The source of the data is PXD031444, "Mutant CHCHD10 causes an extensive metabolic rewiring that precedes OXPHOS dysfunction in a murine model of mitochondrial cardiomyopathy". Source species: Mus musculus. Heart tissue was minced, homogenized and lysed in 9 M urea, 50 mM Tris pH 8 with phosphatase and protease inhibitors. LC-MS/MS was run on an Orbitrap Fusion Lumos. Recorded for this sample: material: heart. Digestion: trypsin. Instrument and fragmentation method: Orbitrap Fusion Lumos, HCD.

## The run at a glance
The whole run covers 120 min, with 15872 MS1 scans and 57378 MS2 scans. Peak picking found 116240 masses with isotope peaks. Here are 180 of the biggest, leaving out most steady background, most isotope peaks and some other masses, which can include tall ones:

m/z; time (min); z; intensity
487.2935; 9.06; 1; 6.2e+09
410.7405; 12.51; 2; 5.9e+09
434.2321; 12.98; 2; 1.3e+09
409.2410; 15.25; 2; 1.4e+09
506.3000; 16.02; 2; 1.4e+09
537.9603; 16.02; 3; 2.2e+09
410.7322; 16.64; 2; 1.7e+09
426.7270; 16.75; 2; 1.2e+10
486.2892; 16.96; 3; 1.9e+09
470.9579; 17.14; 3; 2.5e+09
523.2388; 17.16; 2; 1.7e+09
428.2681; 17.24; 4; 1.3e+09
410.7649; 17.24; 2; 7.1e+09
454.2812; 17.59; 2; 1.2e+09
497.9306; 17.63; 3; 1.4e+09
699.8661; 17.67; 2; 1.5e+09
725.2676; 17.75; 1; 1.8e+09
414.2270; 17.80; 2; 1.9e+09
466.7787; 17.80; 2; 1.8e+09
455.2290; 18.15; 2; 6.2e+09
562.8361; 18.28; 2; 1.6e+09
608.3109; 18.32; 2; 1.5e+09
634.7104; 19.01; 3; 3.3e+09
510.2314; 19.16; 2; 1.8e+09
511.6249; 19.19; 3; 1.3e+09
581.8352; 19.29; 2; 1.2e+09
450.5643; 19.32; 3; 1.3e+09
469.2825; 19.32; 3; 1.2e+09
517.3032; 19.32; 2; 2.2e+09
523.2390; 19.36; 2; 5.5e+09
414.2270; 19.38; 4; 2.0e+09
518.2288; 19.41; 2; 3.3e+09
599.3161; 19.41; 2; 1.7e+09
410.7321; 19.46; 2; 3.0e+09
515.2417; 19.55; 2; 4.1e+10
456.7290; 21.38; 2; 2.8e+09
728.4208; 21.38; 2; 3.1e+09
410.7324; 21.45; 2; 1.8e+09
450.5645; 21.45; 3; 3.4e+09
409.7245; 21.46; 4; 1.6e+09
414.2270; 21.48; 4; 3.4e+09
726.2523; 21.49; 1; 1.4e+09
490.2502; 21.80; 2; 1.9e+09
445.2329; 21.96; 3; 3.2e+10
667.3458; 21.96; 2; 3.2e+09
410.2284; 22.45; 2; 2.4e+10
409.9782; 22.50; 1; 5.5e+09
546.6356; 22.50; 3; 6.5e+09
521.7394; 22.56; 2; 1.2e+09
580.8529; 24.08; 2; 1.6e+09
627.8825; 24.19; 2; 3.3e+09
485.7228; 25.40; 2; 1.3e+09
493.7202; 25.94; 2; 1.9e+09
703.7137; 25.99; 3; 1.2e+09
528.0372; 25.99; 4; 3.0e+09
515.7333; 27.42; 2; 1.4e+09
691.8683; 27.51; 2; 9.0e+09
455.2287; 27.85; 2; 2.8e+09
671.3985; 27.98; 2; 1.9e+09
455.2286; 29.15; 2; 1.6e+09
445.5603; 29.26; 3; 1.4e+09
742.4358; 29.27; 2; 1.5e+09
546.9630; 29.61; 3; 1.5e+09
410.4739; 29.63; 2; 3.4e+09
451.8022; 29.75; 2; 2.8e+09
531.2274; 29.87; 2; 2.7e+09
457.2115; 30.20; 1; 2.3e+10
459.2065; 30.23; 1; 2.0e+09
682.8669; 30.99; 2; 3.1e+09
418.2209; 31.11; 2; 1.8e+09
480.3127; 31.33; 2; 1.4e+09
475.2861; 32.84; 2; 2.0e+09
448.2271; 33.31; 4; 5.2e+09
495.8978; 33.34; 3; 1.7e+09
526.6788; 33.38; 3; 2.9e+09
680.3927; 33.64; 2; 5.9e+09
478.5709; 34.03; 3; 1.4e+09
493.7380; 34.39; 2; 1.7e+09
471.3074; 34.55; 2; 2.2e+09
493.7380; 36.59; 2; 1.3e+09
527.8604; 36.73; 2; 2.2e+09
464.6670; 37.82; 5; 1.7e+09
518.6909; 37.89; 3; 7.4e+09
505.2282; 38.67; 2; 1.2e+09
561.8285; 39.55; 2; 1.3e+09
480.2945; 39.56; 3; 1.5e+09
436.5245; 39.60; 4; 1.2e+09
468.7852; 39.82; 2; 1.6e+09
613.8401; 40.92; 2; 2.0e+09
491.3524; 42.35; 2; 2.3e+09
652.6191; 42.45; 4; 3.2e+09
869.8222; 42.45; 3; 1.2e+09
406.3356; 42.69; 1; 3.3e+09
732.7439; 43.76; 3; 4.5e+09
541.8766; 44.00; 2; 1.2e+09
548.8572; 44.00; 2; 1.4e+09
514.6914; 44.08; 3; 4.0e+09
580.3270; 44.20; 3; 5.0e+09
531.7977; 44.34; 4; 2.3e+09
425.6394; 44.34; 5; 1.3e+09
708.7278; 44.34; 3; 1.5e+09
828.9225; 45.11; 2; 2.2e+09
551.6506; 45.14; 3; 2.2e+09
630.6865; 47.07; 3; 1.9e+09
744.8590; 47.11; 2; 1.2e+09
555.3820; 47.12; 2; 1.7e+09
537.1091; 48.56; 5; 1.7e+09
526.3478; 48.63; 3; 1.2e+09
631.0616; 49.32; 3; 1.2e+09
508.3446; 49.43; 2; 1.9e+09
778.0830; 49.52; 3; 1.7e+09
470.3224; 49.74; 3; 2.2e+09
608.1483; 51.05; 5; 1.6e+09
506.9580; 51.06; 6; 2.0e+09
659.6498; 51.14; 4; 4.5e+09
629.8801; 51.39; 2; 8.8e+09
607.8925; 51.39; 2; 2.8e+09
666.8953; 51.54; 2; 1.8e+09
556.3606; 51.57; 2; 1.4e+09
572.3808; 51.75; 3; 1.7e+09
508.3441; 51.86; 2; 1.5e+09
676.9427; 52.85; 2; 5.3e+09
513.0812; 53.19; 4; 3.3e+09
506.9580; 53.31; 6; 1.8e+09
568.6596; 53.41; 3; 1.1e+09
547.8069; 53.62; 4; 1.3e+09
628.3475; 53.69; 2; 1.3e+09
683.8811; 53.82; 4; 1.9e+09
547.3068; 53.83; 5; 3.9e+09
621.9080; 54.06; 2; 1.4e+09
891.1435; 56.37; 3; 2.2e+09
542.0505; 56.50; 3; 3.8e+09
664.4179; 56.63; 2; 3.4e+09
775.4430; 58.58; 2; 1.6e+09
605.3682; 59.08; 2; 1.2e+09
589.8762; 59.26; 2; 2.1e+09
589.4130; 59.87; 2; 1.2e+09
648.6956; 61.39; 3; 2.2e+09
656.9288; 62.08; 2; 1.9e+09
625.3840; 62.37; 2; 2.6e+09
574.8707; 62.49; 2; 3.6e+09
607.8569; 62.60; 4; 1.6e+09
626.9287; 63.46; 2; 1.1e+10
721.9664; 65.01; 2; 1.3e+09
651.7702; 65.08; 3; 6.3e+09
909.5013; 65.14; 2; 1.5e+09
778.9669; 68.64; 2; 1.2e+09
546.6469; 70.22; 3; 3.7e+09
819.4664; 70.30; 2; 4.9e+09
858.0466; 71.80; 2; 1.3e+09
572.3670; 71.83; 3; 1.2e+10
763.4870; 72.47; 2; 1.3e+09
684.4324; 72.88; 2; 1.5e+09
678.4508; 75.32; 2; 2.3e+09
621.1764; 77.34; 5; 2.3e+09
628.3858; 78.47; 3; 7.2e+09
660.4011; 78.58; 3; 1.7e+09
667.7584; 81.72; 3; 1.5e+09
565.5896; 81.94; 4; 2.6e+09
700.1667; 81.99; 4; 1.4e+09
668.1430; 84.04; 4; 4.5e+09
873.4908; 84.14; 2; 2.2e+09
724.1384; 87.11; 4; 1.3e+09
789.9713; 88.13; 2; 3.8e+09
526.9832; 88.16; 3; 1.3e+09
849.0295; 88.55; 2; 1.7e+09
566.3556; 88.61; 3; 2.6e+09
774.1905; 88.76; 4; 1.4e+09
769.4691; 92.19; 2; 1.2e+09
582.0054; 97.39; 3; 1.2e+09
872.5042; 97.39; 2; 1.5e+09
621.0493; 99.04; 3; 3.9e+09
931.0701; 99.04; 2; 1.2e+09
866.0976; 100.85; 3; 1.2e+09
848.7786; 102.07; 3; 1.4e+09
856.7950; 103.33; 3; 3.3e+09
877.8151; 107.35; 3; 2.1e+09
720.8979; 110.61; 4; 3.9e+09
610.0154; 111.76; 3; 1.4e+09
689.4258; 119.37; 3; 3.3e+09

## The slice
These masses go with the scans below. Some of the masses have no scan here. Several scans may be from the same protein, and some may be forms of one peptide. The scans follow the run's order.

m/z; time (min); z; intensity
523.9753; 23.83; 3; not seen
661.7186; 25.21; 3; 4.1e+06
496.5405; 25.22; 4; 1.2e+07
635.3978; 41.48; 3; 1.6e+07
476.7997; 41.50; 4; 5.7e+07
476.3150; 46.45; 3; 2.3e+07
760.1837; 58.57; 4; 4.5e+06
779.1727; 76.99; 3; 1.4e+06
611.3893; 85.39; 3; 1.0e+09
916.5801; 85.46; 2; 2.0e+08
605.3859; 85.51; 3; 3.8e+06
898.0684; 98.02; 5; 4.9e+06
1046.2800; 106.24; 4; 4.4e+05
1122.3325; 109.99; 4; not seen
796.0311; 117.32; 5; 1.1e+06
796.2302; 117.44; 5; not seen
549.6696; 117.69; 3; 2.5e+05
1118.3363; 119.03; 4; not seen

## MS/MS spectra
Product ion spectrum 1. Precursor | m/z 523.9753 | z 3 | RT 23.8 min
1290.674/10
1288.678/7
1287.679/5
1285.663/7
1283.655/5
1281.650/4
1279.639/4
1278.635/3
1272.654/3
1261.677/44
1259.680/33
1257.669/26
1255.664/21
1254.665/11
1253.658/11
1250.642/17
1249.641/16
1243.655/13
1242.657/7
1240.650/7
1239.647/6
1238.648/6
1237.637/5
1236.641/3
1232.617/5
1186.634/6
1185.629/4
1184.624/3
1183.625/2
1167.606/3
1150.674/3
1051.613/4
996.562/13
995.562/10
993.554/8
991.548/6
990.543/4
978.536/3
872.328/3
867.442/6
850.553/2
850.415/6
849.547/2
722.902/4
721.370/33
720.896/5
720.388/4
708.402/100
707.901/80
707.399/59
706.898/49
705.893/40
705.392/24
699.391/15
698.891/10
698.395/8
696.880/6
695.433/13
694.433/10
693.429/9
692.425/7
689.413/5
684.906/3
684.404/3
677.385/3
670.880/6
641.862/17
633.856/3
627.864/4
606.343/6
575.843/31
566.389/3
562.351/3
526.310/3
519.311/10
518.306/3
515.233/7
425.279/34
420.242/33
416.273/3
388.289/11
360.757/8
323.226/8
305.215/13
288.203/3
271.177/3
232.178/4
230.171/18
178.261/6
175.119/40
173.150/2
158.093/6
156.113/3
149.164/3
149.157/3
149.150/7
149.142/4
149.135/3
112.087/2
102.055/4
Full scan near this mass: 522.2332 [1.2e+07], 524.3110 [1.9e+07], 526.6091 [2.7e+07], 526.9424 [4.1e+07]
What each peak is: 175.119 is y1, 425.279 is y4++, 420.242 is b1, 721.370 is b4, 575.843 is y7++, 641.862 is b6++, 305.215 is whole tag, 519.311 is b2, 360.757 is y3++, 850.415 is b5, 158.093 is y1-NH3, 606.343 is b3, 1051.613 is y6, 102.055 is immonium E, 271.177 is y2-NH3, 288.203 is y2, 1150.674 is y7, 526.310 is y6++, 416.273 is y4-H2O++, 850.553 is y4 isotope, 849.547 is y4, 112.087 is immonium R-NH3
Best candidate: [+304.2071]-DVSDEK[+304.2071]LR [99%]

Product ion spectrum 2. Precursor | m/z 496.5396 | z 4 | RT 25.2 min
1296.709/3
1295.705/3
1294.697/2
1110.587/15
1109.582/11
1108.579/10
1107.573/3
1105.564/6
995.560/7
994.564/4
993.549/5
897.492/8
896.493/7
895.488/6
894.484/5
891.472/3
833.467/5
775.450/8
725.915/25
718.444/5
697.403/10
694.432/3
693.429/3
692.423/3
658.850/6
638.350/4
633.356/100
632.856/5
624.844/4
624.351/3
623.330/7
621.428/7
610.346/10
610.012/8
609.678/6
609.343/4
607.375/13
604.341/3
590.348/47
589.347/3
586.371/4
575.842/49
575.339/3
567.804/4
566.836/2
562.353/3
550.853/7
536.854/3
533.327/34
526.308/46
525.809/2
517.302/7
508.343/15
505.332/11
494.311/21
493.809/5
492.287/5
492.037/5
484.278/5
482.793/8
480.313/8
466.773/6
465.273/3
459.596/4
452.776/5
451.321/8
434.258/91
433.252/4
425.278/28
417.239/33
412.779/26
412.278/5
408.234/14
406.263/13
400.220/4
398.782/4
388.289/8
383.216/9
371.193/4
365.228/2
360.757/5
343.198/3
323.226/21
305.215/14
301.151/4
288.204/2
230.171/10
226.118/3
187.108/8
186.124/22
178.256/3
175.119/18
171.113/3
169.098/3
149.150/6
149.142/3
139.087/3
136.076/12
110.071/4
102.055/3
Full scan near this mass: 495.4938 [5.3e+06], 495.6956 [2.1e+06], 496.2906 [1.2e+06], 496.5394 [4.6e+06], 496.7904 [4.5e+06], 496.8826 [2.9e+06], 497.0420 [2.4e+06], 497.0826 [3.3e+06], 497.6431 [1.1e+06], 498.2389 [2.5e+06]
Relative to scan 1, this peptide measures about 413.23 Da heavier. Shared peaks include that scan's y1, y2, y3++, y4++, y6++ and y7++. Shifted by that mass: that scan's b1 to 833.467 (b5 here).
What each peak is: 633.356 is y8++, 575.842 is y7++, 526.308 is y6++, 417.239 is b5++, 425.278 is y4++, 175.119 is y1, 305.215 is whole tag, 408.234 is b5-H2O++, 482.793 is y5++, 517.302 is y6-H2O++, 466.773 is b6++, 492.037 is prec-H2O++++, 492.287 is prec-NH3++++, 360.757 is y3++, 718.444 is b4, 833.467 is b5, 567.804 is b8++, 624.844 is y8-NH3++, 624.351 is y8-H2O++, 102.055 is a1, 288.204 is y2, 566.836 is y7-H2O++
Best candidate: EVGK[+304.2071]DVSDEK[+304.2071]LR [99%]

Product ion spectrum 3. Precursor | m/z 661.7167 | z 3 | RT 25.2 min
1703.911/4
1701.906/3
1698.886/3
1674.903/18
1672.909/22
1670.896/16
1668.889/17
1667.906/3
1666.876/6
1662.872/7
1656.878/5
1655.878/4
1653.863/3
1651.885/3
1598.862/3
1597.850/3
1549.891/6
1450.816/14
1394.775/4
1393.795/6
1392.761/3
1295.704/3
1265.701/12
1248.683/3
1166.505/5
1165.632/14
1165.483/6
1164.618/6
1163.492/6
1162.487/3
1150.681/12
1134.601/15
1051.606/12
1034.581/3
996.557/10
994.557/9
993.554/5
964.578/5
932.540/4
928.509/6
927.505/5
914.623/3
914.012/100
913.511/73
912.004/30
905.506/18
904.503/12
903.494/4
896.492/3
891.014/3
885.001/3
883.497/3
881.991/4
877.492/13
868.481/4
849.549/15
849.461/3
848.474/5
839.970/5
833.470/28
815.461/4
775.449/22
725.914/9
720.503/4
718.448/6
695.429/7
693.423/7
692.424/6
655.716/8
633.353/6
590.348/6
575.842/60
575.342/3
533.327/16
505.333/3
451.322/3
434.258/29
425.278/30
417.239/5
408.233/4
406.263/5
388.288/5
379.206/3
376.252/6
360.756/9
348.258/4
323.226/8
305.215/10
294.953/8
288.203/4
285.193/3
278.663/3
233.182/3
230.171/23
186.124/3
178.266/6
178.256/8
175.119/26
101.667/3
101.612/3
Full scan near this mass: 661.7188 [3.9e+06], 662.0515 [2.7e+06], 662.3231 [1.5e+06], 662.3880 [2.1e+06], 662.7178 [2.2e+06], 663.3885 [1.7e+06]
The same neutral mass as scan 2, in a different charge state and at about the same time. Shared peaks include scan 2's b5, b5++, y1, y2, y3++, y4++, y7++ and y8++.
What each peak is: 575.842 is y7++, 425.278 is y4++, 833.470 is b5, 175.119 is y1, 849.549 is y4, 1134.601 is b8, 1150.681 is y7, 1051.606 is y6, 1265.701 is y8, 305.215 is whole tag, 360.756 is y3++, 655.716 is prec-H2O+++, 718.448 is b4, 633.353 is y8++, 964.578 is y5, 417.239 is b5++, 839.970 is b10-NH3++, 848.474 is b10++, 932.540 is b6, 288.203 is y2, 720.503 is y3, 408.233 is b5-H2O++, 815.461 is b5-H2O, 1034.581 is y6-NH3, 1248.683 is y8-NH3
Best candidate: EVGK[+304.2071]DVSDEK[+304.2071]LR [99%]

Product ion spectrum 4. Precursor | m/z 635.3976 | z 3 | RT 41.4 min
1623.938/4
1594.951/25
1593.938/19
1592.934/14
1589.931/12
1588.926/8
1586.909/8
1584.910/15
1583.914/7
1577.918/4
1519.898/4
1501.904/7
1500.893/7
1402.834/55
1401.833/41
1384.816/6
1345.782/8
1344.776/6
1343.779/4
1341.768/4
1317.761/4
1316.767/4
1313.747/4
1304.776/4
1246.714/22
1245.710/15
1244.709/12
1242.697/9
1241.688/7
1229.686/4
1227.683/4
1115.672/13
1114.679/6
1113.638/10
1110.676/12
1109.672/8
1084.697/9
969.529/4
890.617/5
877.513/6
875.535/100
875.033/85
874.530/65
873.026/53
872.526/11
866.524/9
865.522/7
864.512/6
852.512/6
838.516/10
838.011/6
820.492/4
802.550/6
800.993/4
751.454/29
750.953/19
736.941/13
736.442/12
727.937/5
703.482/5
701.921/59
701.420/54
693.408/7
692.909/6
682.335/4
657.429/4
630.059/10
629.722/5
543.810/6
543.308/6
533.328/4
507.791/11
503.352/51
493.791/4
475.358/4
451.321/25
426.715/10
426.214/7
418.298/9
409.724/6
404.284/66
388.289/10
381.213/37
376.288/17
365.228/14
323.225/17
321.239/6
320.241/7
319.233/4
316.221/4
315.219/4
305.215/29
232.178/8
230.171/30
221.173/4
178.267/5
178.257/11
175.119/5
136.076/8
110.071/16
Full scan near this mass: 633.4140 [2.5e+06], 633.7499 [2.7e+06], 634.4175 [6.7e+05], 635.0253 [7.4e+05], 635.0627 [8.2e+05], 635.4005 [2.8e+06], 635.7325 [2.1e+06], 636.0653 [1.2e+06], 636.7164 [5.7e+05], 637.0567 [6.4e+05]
What each peak is: 404.284 is b1, 701.921 is y10++ isotope, 1402.834 is y10 isotope, 701.420 is y10++, 503.352 is b2, 1401.833 is y10, 751.454 is y11++ isotope, 305.215 is whole tag, 451.321 is y1, 750.953 is y11++, 376.288 is a1, 110.071 is immonium H, 507.791 is b7++, 630.059 is prec-NH3+++ isotope, 1084.697 is y7, 136.076 is immonium Y, 1501.904 is y11 isotope, 693.408 is y10-NH3++ isotope, 1500.893 is y11, 543.810 is b8++ isotope, 692.909 is y10-NH3++, 1384.816 is y10-NH3, 877.513 is b6, 543.308 is b8++, 802.550 is y4-NH3, 629.722 is prec-NH3+++, 703.482 is y3-NH3, 890.617 is y5, 1304.776 is y9, 475.358 is a2, 657.429 is b4, 820.492 is b5
Best candidate: [+304.2071]-VVPGYGHAVLRK[+304.2071] [99%]

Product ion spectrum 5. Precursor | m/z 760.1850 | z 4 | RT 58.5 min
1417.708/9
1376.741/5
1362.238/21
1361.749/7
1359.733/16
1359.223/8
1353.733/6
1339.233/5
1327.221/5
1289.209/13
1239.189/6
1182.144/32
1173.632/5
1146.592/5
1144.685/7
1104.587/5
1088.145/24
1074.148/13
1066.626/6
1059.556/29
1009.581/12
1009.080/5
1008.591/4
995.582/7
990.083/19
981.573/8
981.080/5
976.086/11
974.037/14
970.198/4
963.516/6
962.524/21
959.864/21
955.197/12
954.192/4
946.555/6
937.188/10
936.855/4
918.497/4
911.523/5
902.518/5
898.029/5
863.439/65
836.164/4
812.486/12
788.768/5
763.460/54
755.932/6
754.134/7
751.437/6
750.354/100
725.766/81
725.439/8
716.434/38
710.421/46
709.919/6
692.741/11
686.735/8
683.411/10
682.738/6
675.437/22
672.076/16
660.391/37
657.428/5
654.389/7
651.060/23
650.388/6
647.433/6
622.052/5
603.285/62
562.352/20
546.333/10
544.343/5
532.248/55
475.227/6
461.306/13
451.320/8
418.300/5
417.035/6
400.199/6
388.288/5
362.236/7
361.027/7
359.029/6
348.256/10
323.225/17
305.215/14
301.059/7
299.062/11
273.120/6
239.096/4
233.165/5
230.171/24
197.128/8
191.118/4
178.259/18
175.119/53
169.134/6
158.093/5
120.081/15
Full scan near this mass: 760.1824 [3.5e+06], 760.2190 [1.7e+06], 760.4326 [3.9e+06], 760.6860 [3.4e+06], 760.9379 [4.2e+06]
What each peak is: 750.354 is y7, 725.766 is b15+++, 863.439 is y8, 603.285 is y6, 532.248 is y5, 763.460 is b16+++, 175.119 is y1, 660.391 is b13+++, 1182.144 is y19++, 1059.556 is y10, 1088.145 is b15++, 675.437 is b4, 562.352 is b3, 990.083 is b13++, 120.081 is immonium F, 974.037 is y16++, 305.215 is whole tag, 461.306 is b2, 1289.209 is y21++, 812.486 is b17+++, 955.197 is b22+++, 692.741 is b14+++, 546.333 is b7++, 1417.708 is y14, 981.573 is b13-NH3++, 197.128 is PV internal, 1144.685 is b16++, 362.236 is b1, 169.134 is PV-CO internal, 755.932 is prec-NH3++++, 400.199 is y3-H2O, 273.120 is y2-NH3, 475.227 is y4, 1173.632 is y19-NH3++, 981.080 is b13-H2O++, 158.093 is y1-NH3, 544.343 is b3-H2O, 657.428 is b4-H2O, 1146.592 is y11, 836.164 is b18+++
Best candidate: [+304.2071]-GVTIPYRPK[+304.2071]PSSSPVIFAGGQDR [99%]

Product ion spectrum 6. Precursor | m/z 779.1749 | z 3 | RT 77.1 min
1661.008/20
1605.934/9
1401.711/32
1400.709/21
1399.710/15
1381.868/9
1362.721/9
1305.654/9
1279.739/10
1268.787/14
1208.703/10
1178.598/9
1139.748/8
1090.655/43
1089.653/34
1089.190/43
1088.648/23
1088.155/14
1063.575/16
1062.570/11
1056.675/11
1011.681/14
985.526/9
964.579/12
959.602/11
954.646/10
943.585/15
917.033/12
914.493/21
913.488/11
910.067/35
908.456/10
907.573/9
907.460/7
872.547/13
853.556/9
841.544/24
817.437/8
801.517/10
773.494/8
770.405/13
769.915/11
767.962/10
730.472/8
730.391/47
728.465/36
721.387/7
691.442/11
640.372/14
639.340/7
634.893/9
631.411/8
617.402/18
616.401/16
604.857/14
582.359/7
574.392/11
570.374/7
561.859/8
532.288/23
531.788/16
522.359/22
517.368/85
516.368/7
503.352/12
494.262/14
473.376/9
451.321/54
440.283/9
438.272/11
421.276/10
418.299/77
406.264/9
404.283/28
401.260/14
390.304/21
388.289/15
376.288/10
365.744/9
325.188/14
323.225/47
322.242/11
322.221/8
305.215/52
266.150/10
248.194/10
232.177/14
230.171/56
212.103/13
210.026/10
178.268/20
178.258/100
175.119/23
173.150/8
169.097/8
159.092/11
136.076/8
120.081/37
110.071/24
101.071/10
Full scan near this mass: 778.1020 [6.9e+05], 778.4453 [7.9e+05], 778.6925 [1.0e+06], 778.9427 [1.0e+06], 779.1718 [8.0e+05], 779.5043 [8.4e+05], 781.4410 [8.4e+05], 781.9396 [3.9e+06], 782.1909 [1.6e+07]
What each peak is: 517.368 is b2, 418.299 is b1, 451.321 is y1, 305.215 is whole tag, 728.465 is b4, 910.067 is y11++, 841.544 is b5, 522.359 is y2, 390.304 is a1, 1268.787 is y6, 325.188 is PNI internal, 1011.681 is y4, 959.602 is y12++, 438.272 is PNIL internal, 691.442 is y7++, 101.071 is immonium Q, 1381.868 is y7, 634.893 is y6++, 907.573 is b11++, 561.859 is y5-NH3++, 1139.748 is y5, 773.494 is prec-NH3+++, 570.374 is y5++
Best candidate: [+304.2071]-IVPNILLEQGK[+304.2071]AK[+304.2071] [90%]

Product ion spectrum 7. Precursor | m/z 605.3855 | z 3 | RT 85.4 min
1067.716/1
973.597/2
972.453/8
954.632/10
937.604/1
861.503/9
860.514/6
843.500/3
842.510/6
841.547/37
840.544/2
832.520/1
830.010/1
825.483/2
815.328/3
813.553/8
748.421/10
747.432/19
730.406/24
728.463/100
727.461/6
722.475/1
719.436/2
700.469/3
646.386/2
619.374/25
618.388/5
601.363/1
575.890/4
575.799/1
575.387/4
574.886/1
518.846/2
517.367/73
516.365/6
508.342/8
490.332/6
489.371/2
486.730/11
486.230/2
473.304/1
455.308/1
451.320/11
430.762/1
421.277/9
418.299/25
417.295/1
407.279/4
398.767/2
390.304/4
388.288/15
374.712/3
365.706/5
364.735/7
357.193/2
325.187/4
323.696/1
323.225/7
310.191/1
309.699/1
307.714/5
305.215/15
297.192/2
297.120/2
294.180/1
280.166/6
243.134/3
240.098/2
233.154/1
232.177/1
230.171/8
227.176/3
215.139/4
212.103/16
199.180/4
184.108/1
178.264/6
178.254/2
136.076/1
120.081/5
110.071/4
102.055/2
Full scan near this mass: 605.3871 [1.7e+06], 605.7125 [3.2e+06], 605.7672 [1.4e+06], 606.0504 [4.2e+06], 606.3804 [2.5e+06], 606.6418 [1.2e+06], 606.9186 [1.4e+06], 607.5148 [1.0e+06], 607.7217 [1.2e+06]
What each peak is: -
Best candidate: no reliable match

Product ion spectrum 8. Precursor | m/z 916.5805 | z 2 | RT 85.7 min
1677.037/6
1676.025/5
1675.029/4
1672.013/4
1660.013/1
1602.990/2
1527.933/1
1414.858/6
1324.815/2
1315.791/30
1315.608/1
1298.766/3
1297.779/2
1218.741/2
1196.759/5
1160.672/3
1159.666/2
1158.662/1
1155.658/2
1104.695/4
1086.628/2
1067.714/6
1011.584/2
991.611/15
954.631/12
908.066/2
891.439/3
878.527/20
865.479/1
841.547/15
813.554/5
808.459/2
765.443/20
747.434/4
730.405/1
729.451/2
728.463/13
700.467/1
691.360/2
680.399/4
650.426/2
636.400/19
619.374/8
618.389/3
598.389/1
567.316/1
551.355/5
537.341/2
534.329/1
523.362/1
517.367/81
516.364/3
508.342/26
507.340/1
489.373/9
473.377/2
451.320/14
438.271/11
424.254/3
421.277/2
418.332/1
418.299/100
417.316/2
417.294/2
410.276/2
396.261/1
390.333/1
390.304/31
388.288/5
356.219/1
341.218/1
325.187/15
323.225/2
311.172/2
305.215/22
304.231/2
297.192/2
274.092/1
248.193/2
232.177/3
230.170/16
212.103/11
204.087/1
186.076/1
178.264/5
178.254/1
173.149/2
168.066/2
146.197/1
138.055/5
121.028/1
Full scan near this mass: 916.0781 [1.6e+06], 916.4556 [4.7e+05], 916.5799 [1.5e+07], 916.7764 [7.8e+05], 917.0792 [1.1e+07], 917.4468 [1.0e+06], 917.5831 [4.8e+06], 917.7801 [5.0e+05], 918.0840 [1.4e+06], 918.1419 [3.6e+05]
Against scan 6, the neutral mass is about 503.36 Da lighter. Shared peaks include that scan's b1, b2, b4, b5 and y1. Shifted by that mass: scan 6's y5 to 636.400 (y3 here), y6 to 765.443 (y4 here), y7 to 878.527 (y5 here).
What each peak is: 418.299 is b1, 517.367 is b2, 390.304 is a1, 1315.791 is y9, 508.342 is y2, 305.215 is whole tag, 878.527 is y5, 765.443 is y4, 636.400 is y3, 841.547 is b5, 991.611 is y6, 325.187 is PNI internal, 451.320 is y1, 728.463 is b4, 954.631 is b6, 212.103 is PN internal, 438.271 is PNIL internal, 489.373 is a2, 619.374 is y3-NH3, 1414.858 is y10, 1067.714 is b7, 551.355 is PNILL internal, 813.554 is a5, 1196.759 is b8, 1104.695 is y7, 680.399 is PNILLE internal, 747.434 is y4-H2O, 1298.766 is y9-NH3, 424.254 is VPNI internal, 618.389 is y3-H2O, 1324.815 is b9, 1218.741 is y8, 1297.779 is y9-H2O, 908.066 is prec-NH3++, 311.172 is VPN internal, 700.467 is a4, 356.219 is LLE internal, 341.218 is NIL internal
Best candidate: [+304.2071]-IVPNILLEQGK[+304.2071] [99%]

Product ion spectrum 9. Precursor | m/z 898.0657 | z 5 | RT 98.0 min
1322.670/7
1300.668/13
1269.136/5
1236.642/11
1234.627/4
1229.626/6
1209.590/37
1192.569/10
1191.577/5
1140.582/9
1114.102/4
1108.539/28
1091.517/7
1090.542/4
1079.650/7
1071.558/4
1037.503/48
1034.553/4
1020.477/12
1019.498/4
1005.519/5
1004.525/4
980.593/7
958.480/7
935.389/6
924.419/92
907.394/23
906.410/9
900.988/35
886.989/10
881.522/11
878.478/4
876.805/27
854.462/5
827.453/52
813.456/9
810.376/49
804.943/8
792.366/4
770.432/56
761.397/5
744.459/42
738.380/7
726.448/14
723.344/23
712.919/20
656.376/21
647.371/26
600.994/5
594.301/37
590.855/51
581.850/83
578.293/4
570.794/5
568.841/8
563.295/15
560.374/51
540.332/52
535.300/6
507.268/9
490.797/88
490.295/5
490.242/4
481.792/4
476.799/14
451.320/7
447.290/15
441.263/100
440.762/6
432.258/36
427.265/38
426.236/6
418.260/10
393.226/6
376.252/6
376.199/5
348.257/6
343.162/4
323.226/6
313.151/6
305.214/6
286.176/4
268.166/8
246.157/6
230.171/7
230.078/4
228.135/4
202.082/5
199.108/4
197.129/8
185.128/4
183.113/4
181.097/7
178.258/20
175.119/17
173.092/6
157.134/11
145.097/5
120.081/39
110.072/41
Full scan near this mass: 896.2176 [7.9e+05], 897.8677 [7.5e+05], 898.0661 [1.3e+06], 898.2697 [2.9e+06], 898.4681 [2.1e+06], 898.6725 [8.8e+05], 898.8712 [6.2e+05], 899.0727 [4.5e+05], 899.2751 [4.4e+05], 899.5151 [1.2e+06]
What each peak is: 441.263 is b6++, 924.419 is y8, 490.797 is b7++, 581.850 is b9-H2O++, 770.432 is b12++, 540.332 is b8++, 827.453 is b13++, 590.855 is b9++, 560.374 is b3, 810.376 is y7, 1037.503 is y9, 744.459 is b5, 110.072 is immonium H, 120.081 is immonium F, 1209.590 is y11, 594.301 is y5, 432.258 is b6-H2O++, 900.988 is b14++, 1108.539 is y10, 647.371 is b10-H2O++, 907.394 is y8-NH3, 723.344 is y6, 656.376 is b10++, 712.919 is b11++, 175.119 is y1, 563.295 is PTNLH internal, 447.290 is b2, 726.448 is b5-H2O, 1020.477 is y9-NH3, 881.522 is b6, 157.134 is AL-CO internal, 1192.569 is y11-NH3, 507.268 is y4, 906.410 is y8-H2O, 268.166 is AIT-H2O internal, 1091.517 is y10-NH3, 181.097 is PT-H2O internal, 980.593 is b7, 1322.670 is y12, 1079.650 is b8, 246.157 is y2, 348.257 is a1, 393.226 is y3, 173.092 is TA internal, 376.252 is b1, 305.214 is whole tag, 313.151 is PTN internal, 426.236 is PTNL internal, 1191.577 is y11-H2O, 145.097 is TA-CO internal, 376.199 is y3-NH3, 202.082 is NS internal, 490.242 is y4-NH3, 230.078 is DN internal, 228.135 is NL internal, 199.108 is PT internal, 481.792 is b7-H2O++, 1019.498 is y9-H2O, 792.366 is y7-H2O, 185.128 is AL internal, 286.176 is AIT internal, 343.162 is LDN internal
Best candidate: [+304.2071]-AALPSHVVTMLDNFPTNLHPM[+15.9949]SQLSAAITALNSESNFAR [99%]

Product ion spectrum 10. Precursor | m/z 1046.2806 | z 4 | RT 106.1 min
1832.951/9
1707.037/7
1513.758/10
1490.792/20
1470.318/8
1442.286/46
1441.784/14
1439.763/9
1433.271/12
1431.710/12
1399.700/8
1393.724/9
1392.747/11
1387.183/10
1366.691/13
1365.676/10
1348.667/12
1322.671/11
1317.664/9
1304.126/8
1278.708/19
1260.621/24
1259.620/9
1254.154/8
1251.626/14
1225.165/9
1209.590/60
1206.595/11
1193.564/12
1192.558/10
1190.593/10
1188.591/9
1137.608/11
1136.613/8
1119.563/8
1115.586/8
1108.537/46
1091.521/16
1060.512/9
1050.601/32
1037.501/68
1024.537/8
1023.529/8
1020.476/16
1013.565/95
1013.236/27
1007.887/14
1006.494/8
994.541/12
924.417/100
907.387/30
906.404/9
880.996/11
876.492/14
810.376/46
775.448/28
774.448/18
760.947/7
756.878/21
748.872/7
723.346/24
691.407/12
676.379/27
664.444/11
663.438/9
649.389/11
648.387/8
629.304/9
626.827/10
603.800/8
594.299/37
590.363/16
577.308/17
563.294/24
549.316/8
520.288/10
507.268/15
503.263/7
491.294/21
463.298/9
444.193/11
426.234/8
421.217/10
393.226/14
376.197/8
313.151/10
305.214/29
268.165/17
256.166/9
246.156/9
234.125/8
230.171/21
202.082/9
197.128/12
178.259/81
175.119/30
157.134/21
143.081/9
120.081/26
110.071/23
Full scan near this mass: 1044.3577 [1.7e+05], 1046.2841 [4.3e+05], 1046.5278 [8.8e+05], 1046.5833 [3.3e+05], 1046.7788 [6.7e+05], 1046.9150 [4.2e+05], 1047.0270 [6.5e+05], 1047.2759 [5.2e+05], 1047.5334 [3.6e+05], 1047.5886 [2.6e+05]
Against scan 9, this peptide measures about 304.20 Da lighter. Shared peaks include scan 9's y5, y6, y7, y8, y9, y10, y11 and y12. Shifted by that mass: that scan's b7 to 676.379, b8 to 775.448.
What each peak is: 924.417 is y8, 1037.501 is y9, 1209.590 is y11, 1108.537 is y10, 810.376 is y7, 594.299 is y5, 175.119 is y1, 907.387 is y8-NH3, 775.448 is b8, 676.379 is b7, 120.081 is immonium F, 563.294 is PTNLH internal, 723.346 is y6, 110.071 is immonium H, 756.878 is b14++, 577.308 is b6, 1091.521 is y10-NH3, 1020.476 is y9-NH3, 507.268 is y4, 1251.626 is b12, 876.492 is b9, 393.226 is y3, 1366.691 is b13 isotope, 1348.667 is b13-NH3, 1193.564 is y11-NH3 isotope, 444.193 is PMSQ internal, 1322.671 is y12, 1137.608 is b11 isotope, 1365.676 is b13, 1192.558 is y11-NH3, 421.217 is PSHV internal, 520.288 is PSHVV internal, 313.151 is PTN internal, 202.082 is NS internal, 1393.724 is y13, 1259.620 is b23++, 246.156 is y2, 143.081 is b2, 256.166 is b3, 906.404 is y8-H2O, 376.197 is y3-NH3, 1024.537 is b10 isotope, 549.316 is a6, 1023.529 is b10, 426.234 is PTNL internal, 1136.613 is b11, 648.387 is a7, 503.263 is b10-H2O++
Best candidate: AALPSHVVTM[+15.9949]LDNFPTNLHPMSQLSAAITALNSESNFAR [99%]

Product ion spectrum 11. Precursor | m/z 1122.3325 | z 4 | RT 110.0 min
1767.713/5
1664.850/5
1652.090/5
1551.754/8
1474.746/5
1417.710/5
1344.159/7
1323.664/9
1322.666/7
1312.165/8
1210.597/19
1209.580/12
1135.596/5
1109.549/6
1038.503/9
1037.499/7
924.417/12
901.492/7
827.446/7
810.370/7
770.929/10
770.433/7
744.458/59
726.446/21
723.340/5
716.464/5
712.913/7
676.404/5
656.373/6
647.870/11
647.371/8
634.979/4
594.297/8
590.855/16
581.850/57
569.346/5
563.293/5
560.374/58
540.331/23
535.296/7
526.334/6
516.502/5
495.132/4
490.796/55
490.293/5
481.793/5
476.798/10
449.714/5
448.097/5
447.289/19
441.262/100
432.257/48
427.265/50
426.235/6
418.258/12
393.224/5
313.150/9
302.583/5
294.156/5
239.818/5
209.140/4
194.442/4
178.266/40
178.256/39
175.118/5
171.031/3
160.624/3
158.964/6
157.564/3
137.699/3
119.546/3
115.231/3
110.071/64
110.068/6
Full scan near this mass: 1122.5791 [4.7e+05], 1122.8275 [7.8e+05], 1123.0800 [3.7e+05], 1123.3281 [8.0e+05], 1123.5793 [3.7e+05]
Same neutral mass as scan 9, in a different charge state, but 12 min later. Shared peaks include that scan's y3, y5, y6, y7, y8, y9, y11 and y12.
What each peak is: 441.262 is b6++, 110.071 is immonium H, 744.458 is b5, 560.374 is b3, 581.850 is b9-H2O++, 490.796 is b7++, 432.257 is b6-H2O++, 540.331 is b8++, 726.446 is b5-H2O, 447.289 is b2, 590.855 is b9++, 924.417 is y8, 1209.580 is y11, 647.870 is b10-H2O++ isotope, 770.929 is b12++ isotope, 313.150 is PTN internal, 1323.664 is y12 isotope, 1038.503 is y9 isotope, 647.371 is b10-H2O++, 594.297 is y5, 1551.754 is y15, 1037.499 is y9, 827.446 is b13++, 712.913 is b11++, 810.370 is y7, 1322.666 is y12, 770.433 is b12++, 656.373 is b10++, 426.235 is PTNL internal, 563.293 is PTNLH internal, 1664.850 is y16, 393.224 is y3, 723.340 is y6, 716.464 is a5, 175.118 is y1, 481.793 is b7-H2O++
Best candidate: [+304.2071]-AALPSHVVTMLDNFPTNLHPM[+15.9949]SQLSAAITALNSESNFAR [98%]

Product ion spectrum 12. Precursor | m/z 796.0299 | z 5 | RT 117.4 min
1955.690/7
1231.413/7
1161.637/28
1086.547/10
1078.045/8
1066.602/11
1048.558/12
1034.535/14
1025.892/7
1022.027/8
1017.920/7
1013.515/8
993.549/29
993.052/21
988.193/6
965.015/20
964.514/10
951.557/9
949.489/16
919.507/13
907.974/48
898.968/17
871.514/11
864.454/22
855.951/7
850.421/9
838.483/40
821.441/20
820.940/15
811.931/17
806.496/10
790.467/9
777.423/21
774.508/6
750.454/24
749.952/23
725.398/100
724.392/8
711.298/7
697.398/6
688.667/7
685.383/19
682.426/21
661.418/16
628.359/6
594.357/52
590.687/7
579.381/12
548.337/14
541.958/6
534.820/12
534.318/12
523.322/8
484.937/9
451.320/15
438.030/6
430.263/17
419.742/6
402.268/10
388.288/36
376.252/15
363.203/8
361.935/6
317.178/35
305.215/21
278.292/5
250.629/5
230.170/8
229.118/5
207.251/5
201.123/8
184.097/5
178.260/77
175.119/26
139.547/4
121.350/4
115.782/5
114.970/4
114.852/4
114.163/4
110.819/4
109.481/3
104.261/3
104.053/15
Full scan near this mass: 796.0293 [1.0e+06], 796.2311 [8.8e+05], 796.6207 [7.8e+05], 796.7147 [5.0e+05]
What each peak is: 725.398 is b4, 594.357 is b3, 838.483 is b5, 993.549 is b12++ isotope, 175.119 is y1, 750.454 is b8++ isotope, 749.952 is b8++, 305.215 is whole tag, 993.052 is b12++, 682.426 is y6, 685.383 is y13++, 661.418 is IDK[+304.2071] internal, 104.053 is immonium M, 376.252 is b1, 534.820 is y10++ isotope, 534.318 is y10++, 1066.602 is b7, 806.496 is b9++, 790.467 is DK[+304.2071]LE internal, 951.557 is b6, 523.322 is b2, 628.359 is y12++, 774.508 is IIDK[+304.2071] internal
Best candidate: [+304.2071]-AFAMIIDK[+304.2071]LEEDISSSM[+15.9949]TNSTAASRPPVTLR [99%]

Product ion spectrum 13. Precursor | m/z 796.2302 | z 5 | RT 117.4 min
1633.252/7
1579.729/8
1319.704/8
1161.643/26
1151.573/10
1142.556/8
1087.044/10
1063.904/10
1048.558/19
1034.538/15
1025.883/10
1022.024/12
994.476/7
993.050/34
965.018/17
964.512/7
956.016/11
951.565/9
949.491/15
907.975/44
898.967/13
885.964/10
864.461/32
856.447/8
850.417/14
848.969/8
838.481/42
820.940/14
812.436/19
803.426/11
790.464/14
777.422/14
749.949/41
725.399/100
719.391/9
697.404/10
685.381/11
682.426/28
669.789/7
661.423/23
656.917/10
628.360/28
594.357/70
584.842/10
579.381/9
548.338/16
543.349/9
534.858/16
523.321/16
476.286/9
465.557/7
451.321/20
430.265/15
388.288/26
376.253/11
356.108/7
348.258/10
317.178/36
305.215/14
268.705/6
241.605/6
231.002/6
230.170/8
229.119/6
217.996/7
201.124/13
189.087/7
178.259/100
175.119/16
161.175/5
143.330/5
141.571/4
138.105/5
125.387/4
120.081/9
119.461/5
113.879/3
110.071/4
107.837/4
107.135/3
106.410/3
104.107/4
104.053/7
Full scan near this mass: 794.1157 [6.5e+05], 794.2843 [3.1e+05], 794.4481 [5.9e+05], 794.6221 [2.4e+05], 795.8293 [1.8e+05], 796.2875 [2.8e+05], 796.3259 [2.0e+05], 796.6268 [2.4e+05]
What each peak is: 725.399 is b4, 594.357 is b3, 838.481 is b5, 749.949 is b8++, 993.050 is b12++, 628.360 is y12++, 682.426 is y6, 661.423 is IDK[+304.2071] internal, 523.321 is b2, 175.119 is y1, 305.215 is whole tag, 790.464 is DK[+304.2071]LE internal, 685.381 is y13++, 376.253 is b1, 348.258 is a1, 584.842 is y11++, 697.404 is a4, 951.565 is b6, 120.081 is immonium F, 104.053 is immonium M
Best candidate: [+304.2071]-AFAMIIDK[+304.2071]LEEDISSSM[+15.9949]TNSTAASRPPVTLR isolated at M+1 [90%]

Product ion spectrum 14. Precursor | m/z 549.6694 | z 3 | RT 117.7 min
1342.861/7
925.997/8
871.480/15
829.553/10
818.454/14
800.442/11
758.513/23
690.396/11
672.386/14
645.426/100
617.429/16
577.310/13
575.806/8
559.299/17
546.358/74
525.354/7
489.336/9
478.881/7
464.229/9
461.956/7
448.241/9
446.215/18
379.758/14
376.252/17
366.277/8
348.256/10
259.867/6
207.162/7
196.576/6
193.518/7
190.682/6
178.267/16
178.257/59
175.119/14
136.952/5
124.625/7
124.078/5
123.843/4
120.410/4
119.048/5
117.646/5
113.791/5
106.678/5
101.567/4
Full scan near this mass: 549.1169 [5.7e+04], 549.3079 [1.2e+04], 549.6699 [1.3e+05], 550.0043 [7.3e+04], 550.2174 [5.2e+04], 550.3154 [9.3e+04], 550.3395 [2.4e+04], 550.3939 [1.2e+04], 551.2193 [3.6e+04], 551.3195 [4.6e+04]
What each peak is: 645.426 is b4, 546.358 is b3, 758.513 is b5, 446.215 is y3-H2O, 376.252 is b1, 559.299 is y4-H2O, 617.429 is a4, 871.480 is y7-H2O, 818.454 is y6, 672.386 is y5-H2O, 175.119 is y1, 577.310 is y4, 800.442 is y6-H2O, 690.396 is y5, 348.256 is a1, 829.553 is b6, 489.336 is b2, 464.229 is y3
Best candidate: [+304.2071]-ALGVLAQLIW[+15.9949]SR [75%]

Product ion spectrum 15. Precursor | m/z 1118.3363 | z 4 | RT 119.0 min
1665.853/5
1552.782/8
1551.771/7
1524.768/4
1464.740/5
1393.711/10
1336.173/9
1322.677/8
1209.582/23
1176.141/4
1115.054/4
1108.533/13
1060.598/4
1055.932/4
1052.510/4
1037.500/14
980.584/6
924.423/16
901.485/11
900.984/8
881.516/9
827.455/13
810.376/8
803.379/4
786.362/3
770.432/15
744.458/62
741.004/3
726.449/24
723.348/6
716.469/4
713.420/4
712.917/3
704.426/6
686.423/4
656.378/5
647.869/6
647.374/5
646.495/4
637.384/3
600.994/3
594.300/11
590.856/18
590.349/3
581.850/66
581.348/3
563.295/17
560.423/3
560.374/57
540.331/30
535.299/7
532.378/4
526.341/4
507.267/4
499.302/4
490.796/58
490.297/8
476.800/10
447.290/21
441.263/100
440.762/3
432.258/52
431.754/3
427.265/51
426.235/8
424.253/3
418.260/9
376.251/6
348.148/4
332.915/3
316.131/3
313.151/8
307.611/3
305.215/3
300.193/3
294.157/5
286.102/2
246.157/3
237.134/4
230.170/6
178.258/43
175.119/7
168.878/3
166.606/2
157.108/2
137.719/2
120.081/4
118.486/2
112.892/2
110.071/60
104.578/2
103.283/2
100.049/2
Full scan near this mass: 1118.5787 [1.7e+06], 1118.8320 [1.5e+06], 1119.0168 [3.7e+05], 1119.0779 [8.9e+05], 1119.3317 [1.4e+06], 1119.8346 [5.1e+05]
Compared with scan 9, this peptide measures about 15.98 Da lighter. Shared peaks include that scan's y5, y6, y7, y8, y9, y10, y11 and y12.
What each peak is: 441.263 is b6++, 581.850 is b9-H2O++, 744.458 is b5, 110.071 is immonium H, 490.796 is b7++, 560.374 is b3, 432.258 is b6-H2O++, 540.331 is b8++, 726.449 is b5-H2O, 1209.582 is y11, 447.290 is b2, 590.856 is b9++, 563.295 is PTNLH internal, 924.423 is y8, 770.432 is b12++, 1037.500 is y9, 827.455 is b13++, 1108.533 is y10, 901.485 is b14++ isotope, 594.300 is y5, 1393.711 is y13, 881.516 is b6, 900.984 is b14++, 1322.677 is y12, 1552.782 is y15 isotope, 426.235 is PTNL internal, 810.376 is y7, 313.151 is PTN internal, 1551.771 is y15, 175.119 is y1, 376.251 is b1, 723.348 is y6, 980.584 is b7, 1464.740 is y14, 656.378 is b10++, 647.374 is b10-H2O++, 237.134 is HV internal, 532.378 is a3, 507.267 is y4, 120.081 is immonium F, 713.420 is b11++ isotope, 716.469 is a5, 300.193 is VVT internal, 712.917 is b11++, 246.157 is y2, 316.131 is PMS internal, 305.215 is whole tag, 157.108 is y1-H2O
Best candidate: [+304.2071]-AALPSHVVTMLDNFPTNLHPMSQLSAAITALNSESNFAR [90%]

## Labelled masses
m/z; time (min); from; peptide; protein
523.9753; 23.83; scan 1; [+304.2071]-DVSDEK[+304.2071]LR; Cs
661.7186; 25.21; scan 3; EVGK[+304.2071]DVSDEK[+304.2071]LR; Cs
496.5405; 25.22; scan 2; EVGK[+304.2071]DVSDEK[+304.2071]LR; Cs
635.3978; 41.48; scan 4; [+304.2071]-VVPGYGHAVLRK[+304.2071]; Cs
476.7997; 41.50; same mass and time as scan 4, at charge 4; [+304.2071]-VVPGYGHAVLRK[+304.2071]; Cs
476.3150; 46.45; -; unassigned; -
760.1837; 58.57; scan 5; [+304.2071]-GVTIPYRPK[+304.2071]PSSSPVIFAGGQDR; Pcbp2
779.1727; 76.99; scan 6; [+304.2071]-IVPNILLEQGK[+304.2071]AK[+304.2071]; Cs
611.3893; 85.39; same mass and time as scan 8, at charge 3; [+304.2071]-IVPNILLEQGK[+304.2071]; Cs
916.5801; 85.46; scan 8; [+304.2071]-IVPNILLEQGK[+304.2071]; Cs
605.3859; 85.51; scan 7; unassigned; -
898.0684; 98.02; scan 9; [+304.2071]-AALPSHVVTMLDNFPTNLHPM[+15.9949]SQLSAAITALNSESNFAR; Cs
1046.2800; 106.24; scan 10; AALPSHVVTM[+15.9949]LDNFPTNLHPMSQLSAAITALNSESNFAR; Cs
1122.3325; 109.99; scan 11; [+304.2071]-AALPSHVVTMLDNFPTNLHPM[+15.9949]SQLSAAITALNSESNFAR; Cs
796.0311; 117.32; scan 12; [+304.2071]-AFAMIIDK[+304.2071]LEEDISSSM[+15.9949]TNSTAASRPPVTLR; Pcbp2
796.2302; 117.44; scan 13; [+304.2071]-AFAMIIDK[+304.2071]LEEDISSSM[+15.9949]TNSTAASRPPVTLR isolated at M+1; Pcbp2
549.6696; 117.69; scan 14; [+304.2071]-ALGVLAQLIW[+15.9949]SR (uncertain); Cs, if the peptide is right
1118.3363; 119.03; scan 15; [+304.2071]-AALPSHVVTMLDNFPTNLHPMSQLSAAITALNSESNFAR; Cs

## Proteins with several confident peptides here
- Scans 1, 2, 3, 4, 6, 8, 9, 10, 11 and 15: 6 peptides of Citrate synthase, mitochondrial (Cs, Q9CZU6). These scans cover residues 145-183, 318-329, 341-352 and 383-395 of its 464 residues. Scan 14 may belong here too.
- Scans 5, 12 and 13: 2 peptides of Poly(rC)-binding protein 2 (Pcbp2, Q61990). These scans cover residues 71-101 and 173-195 of its 362 residues.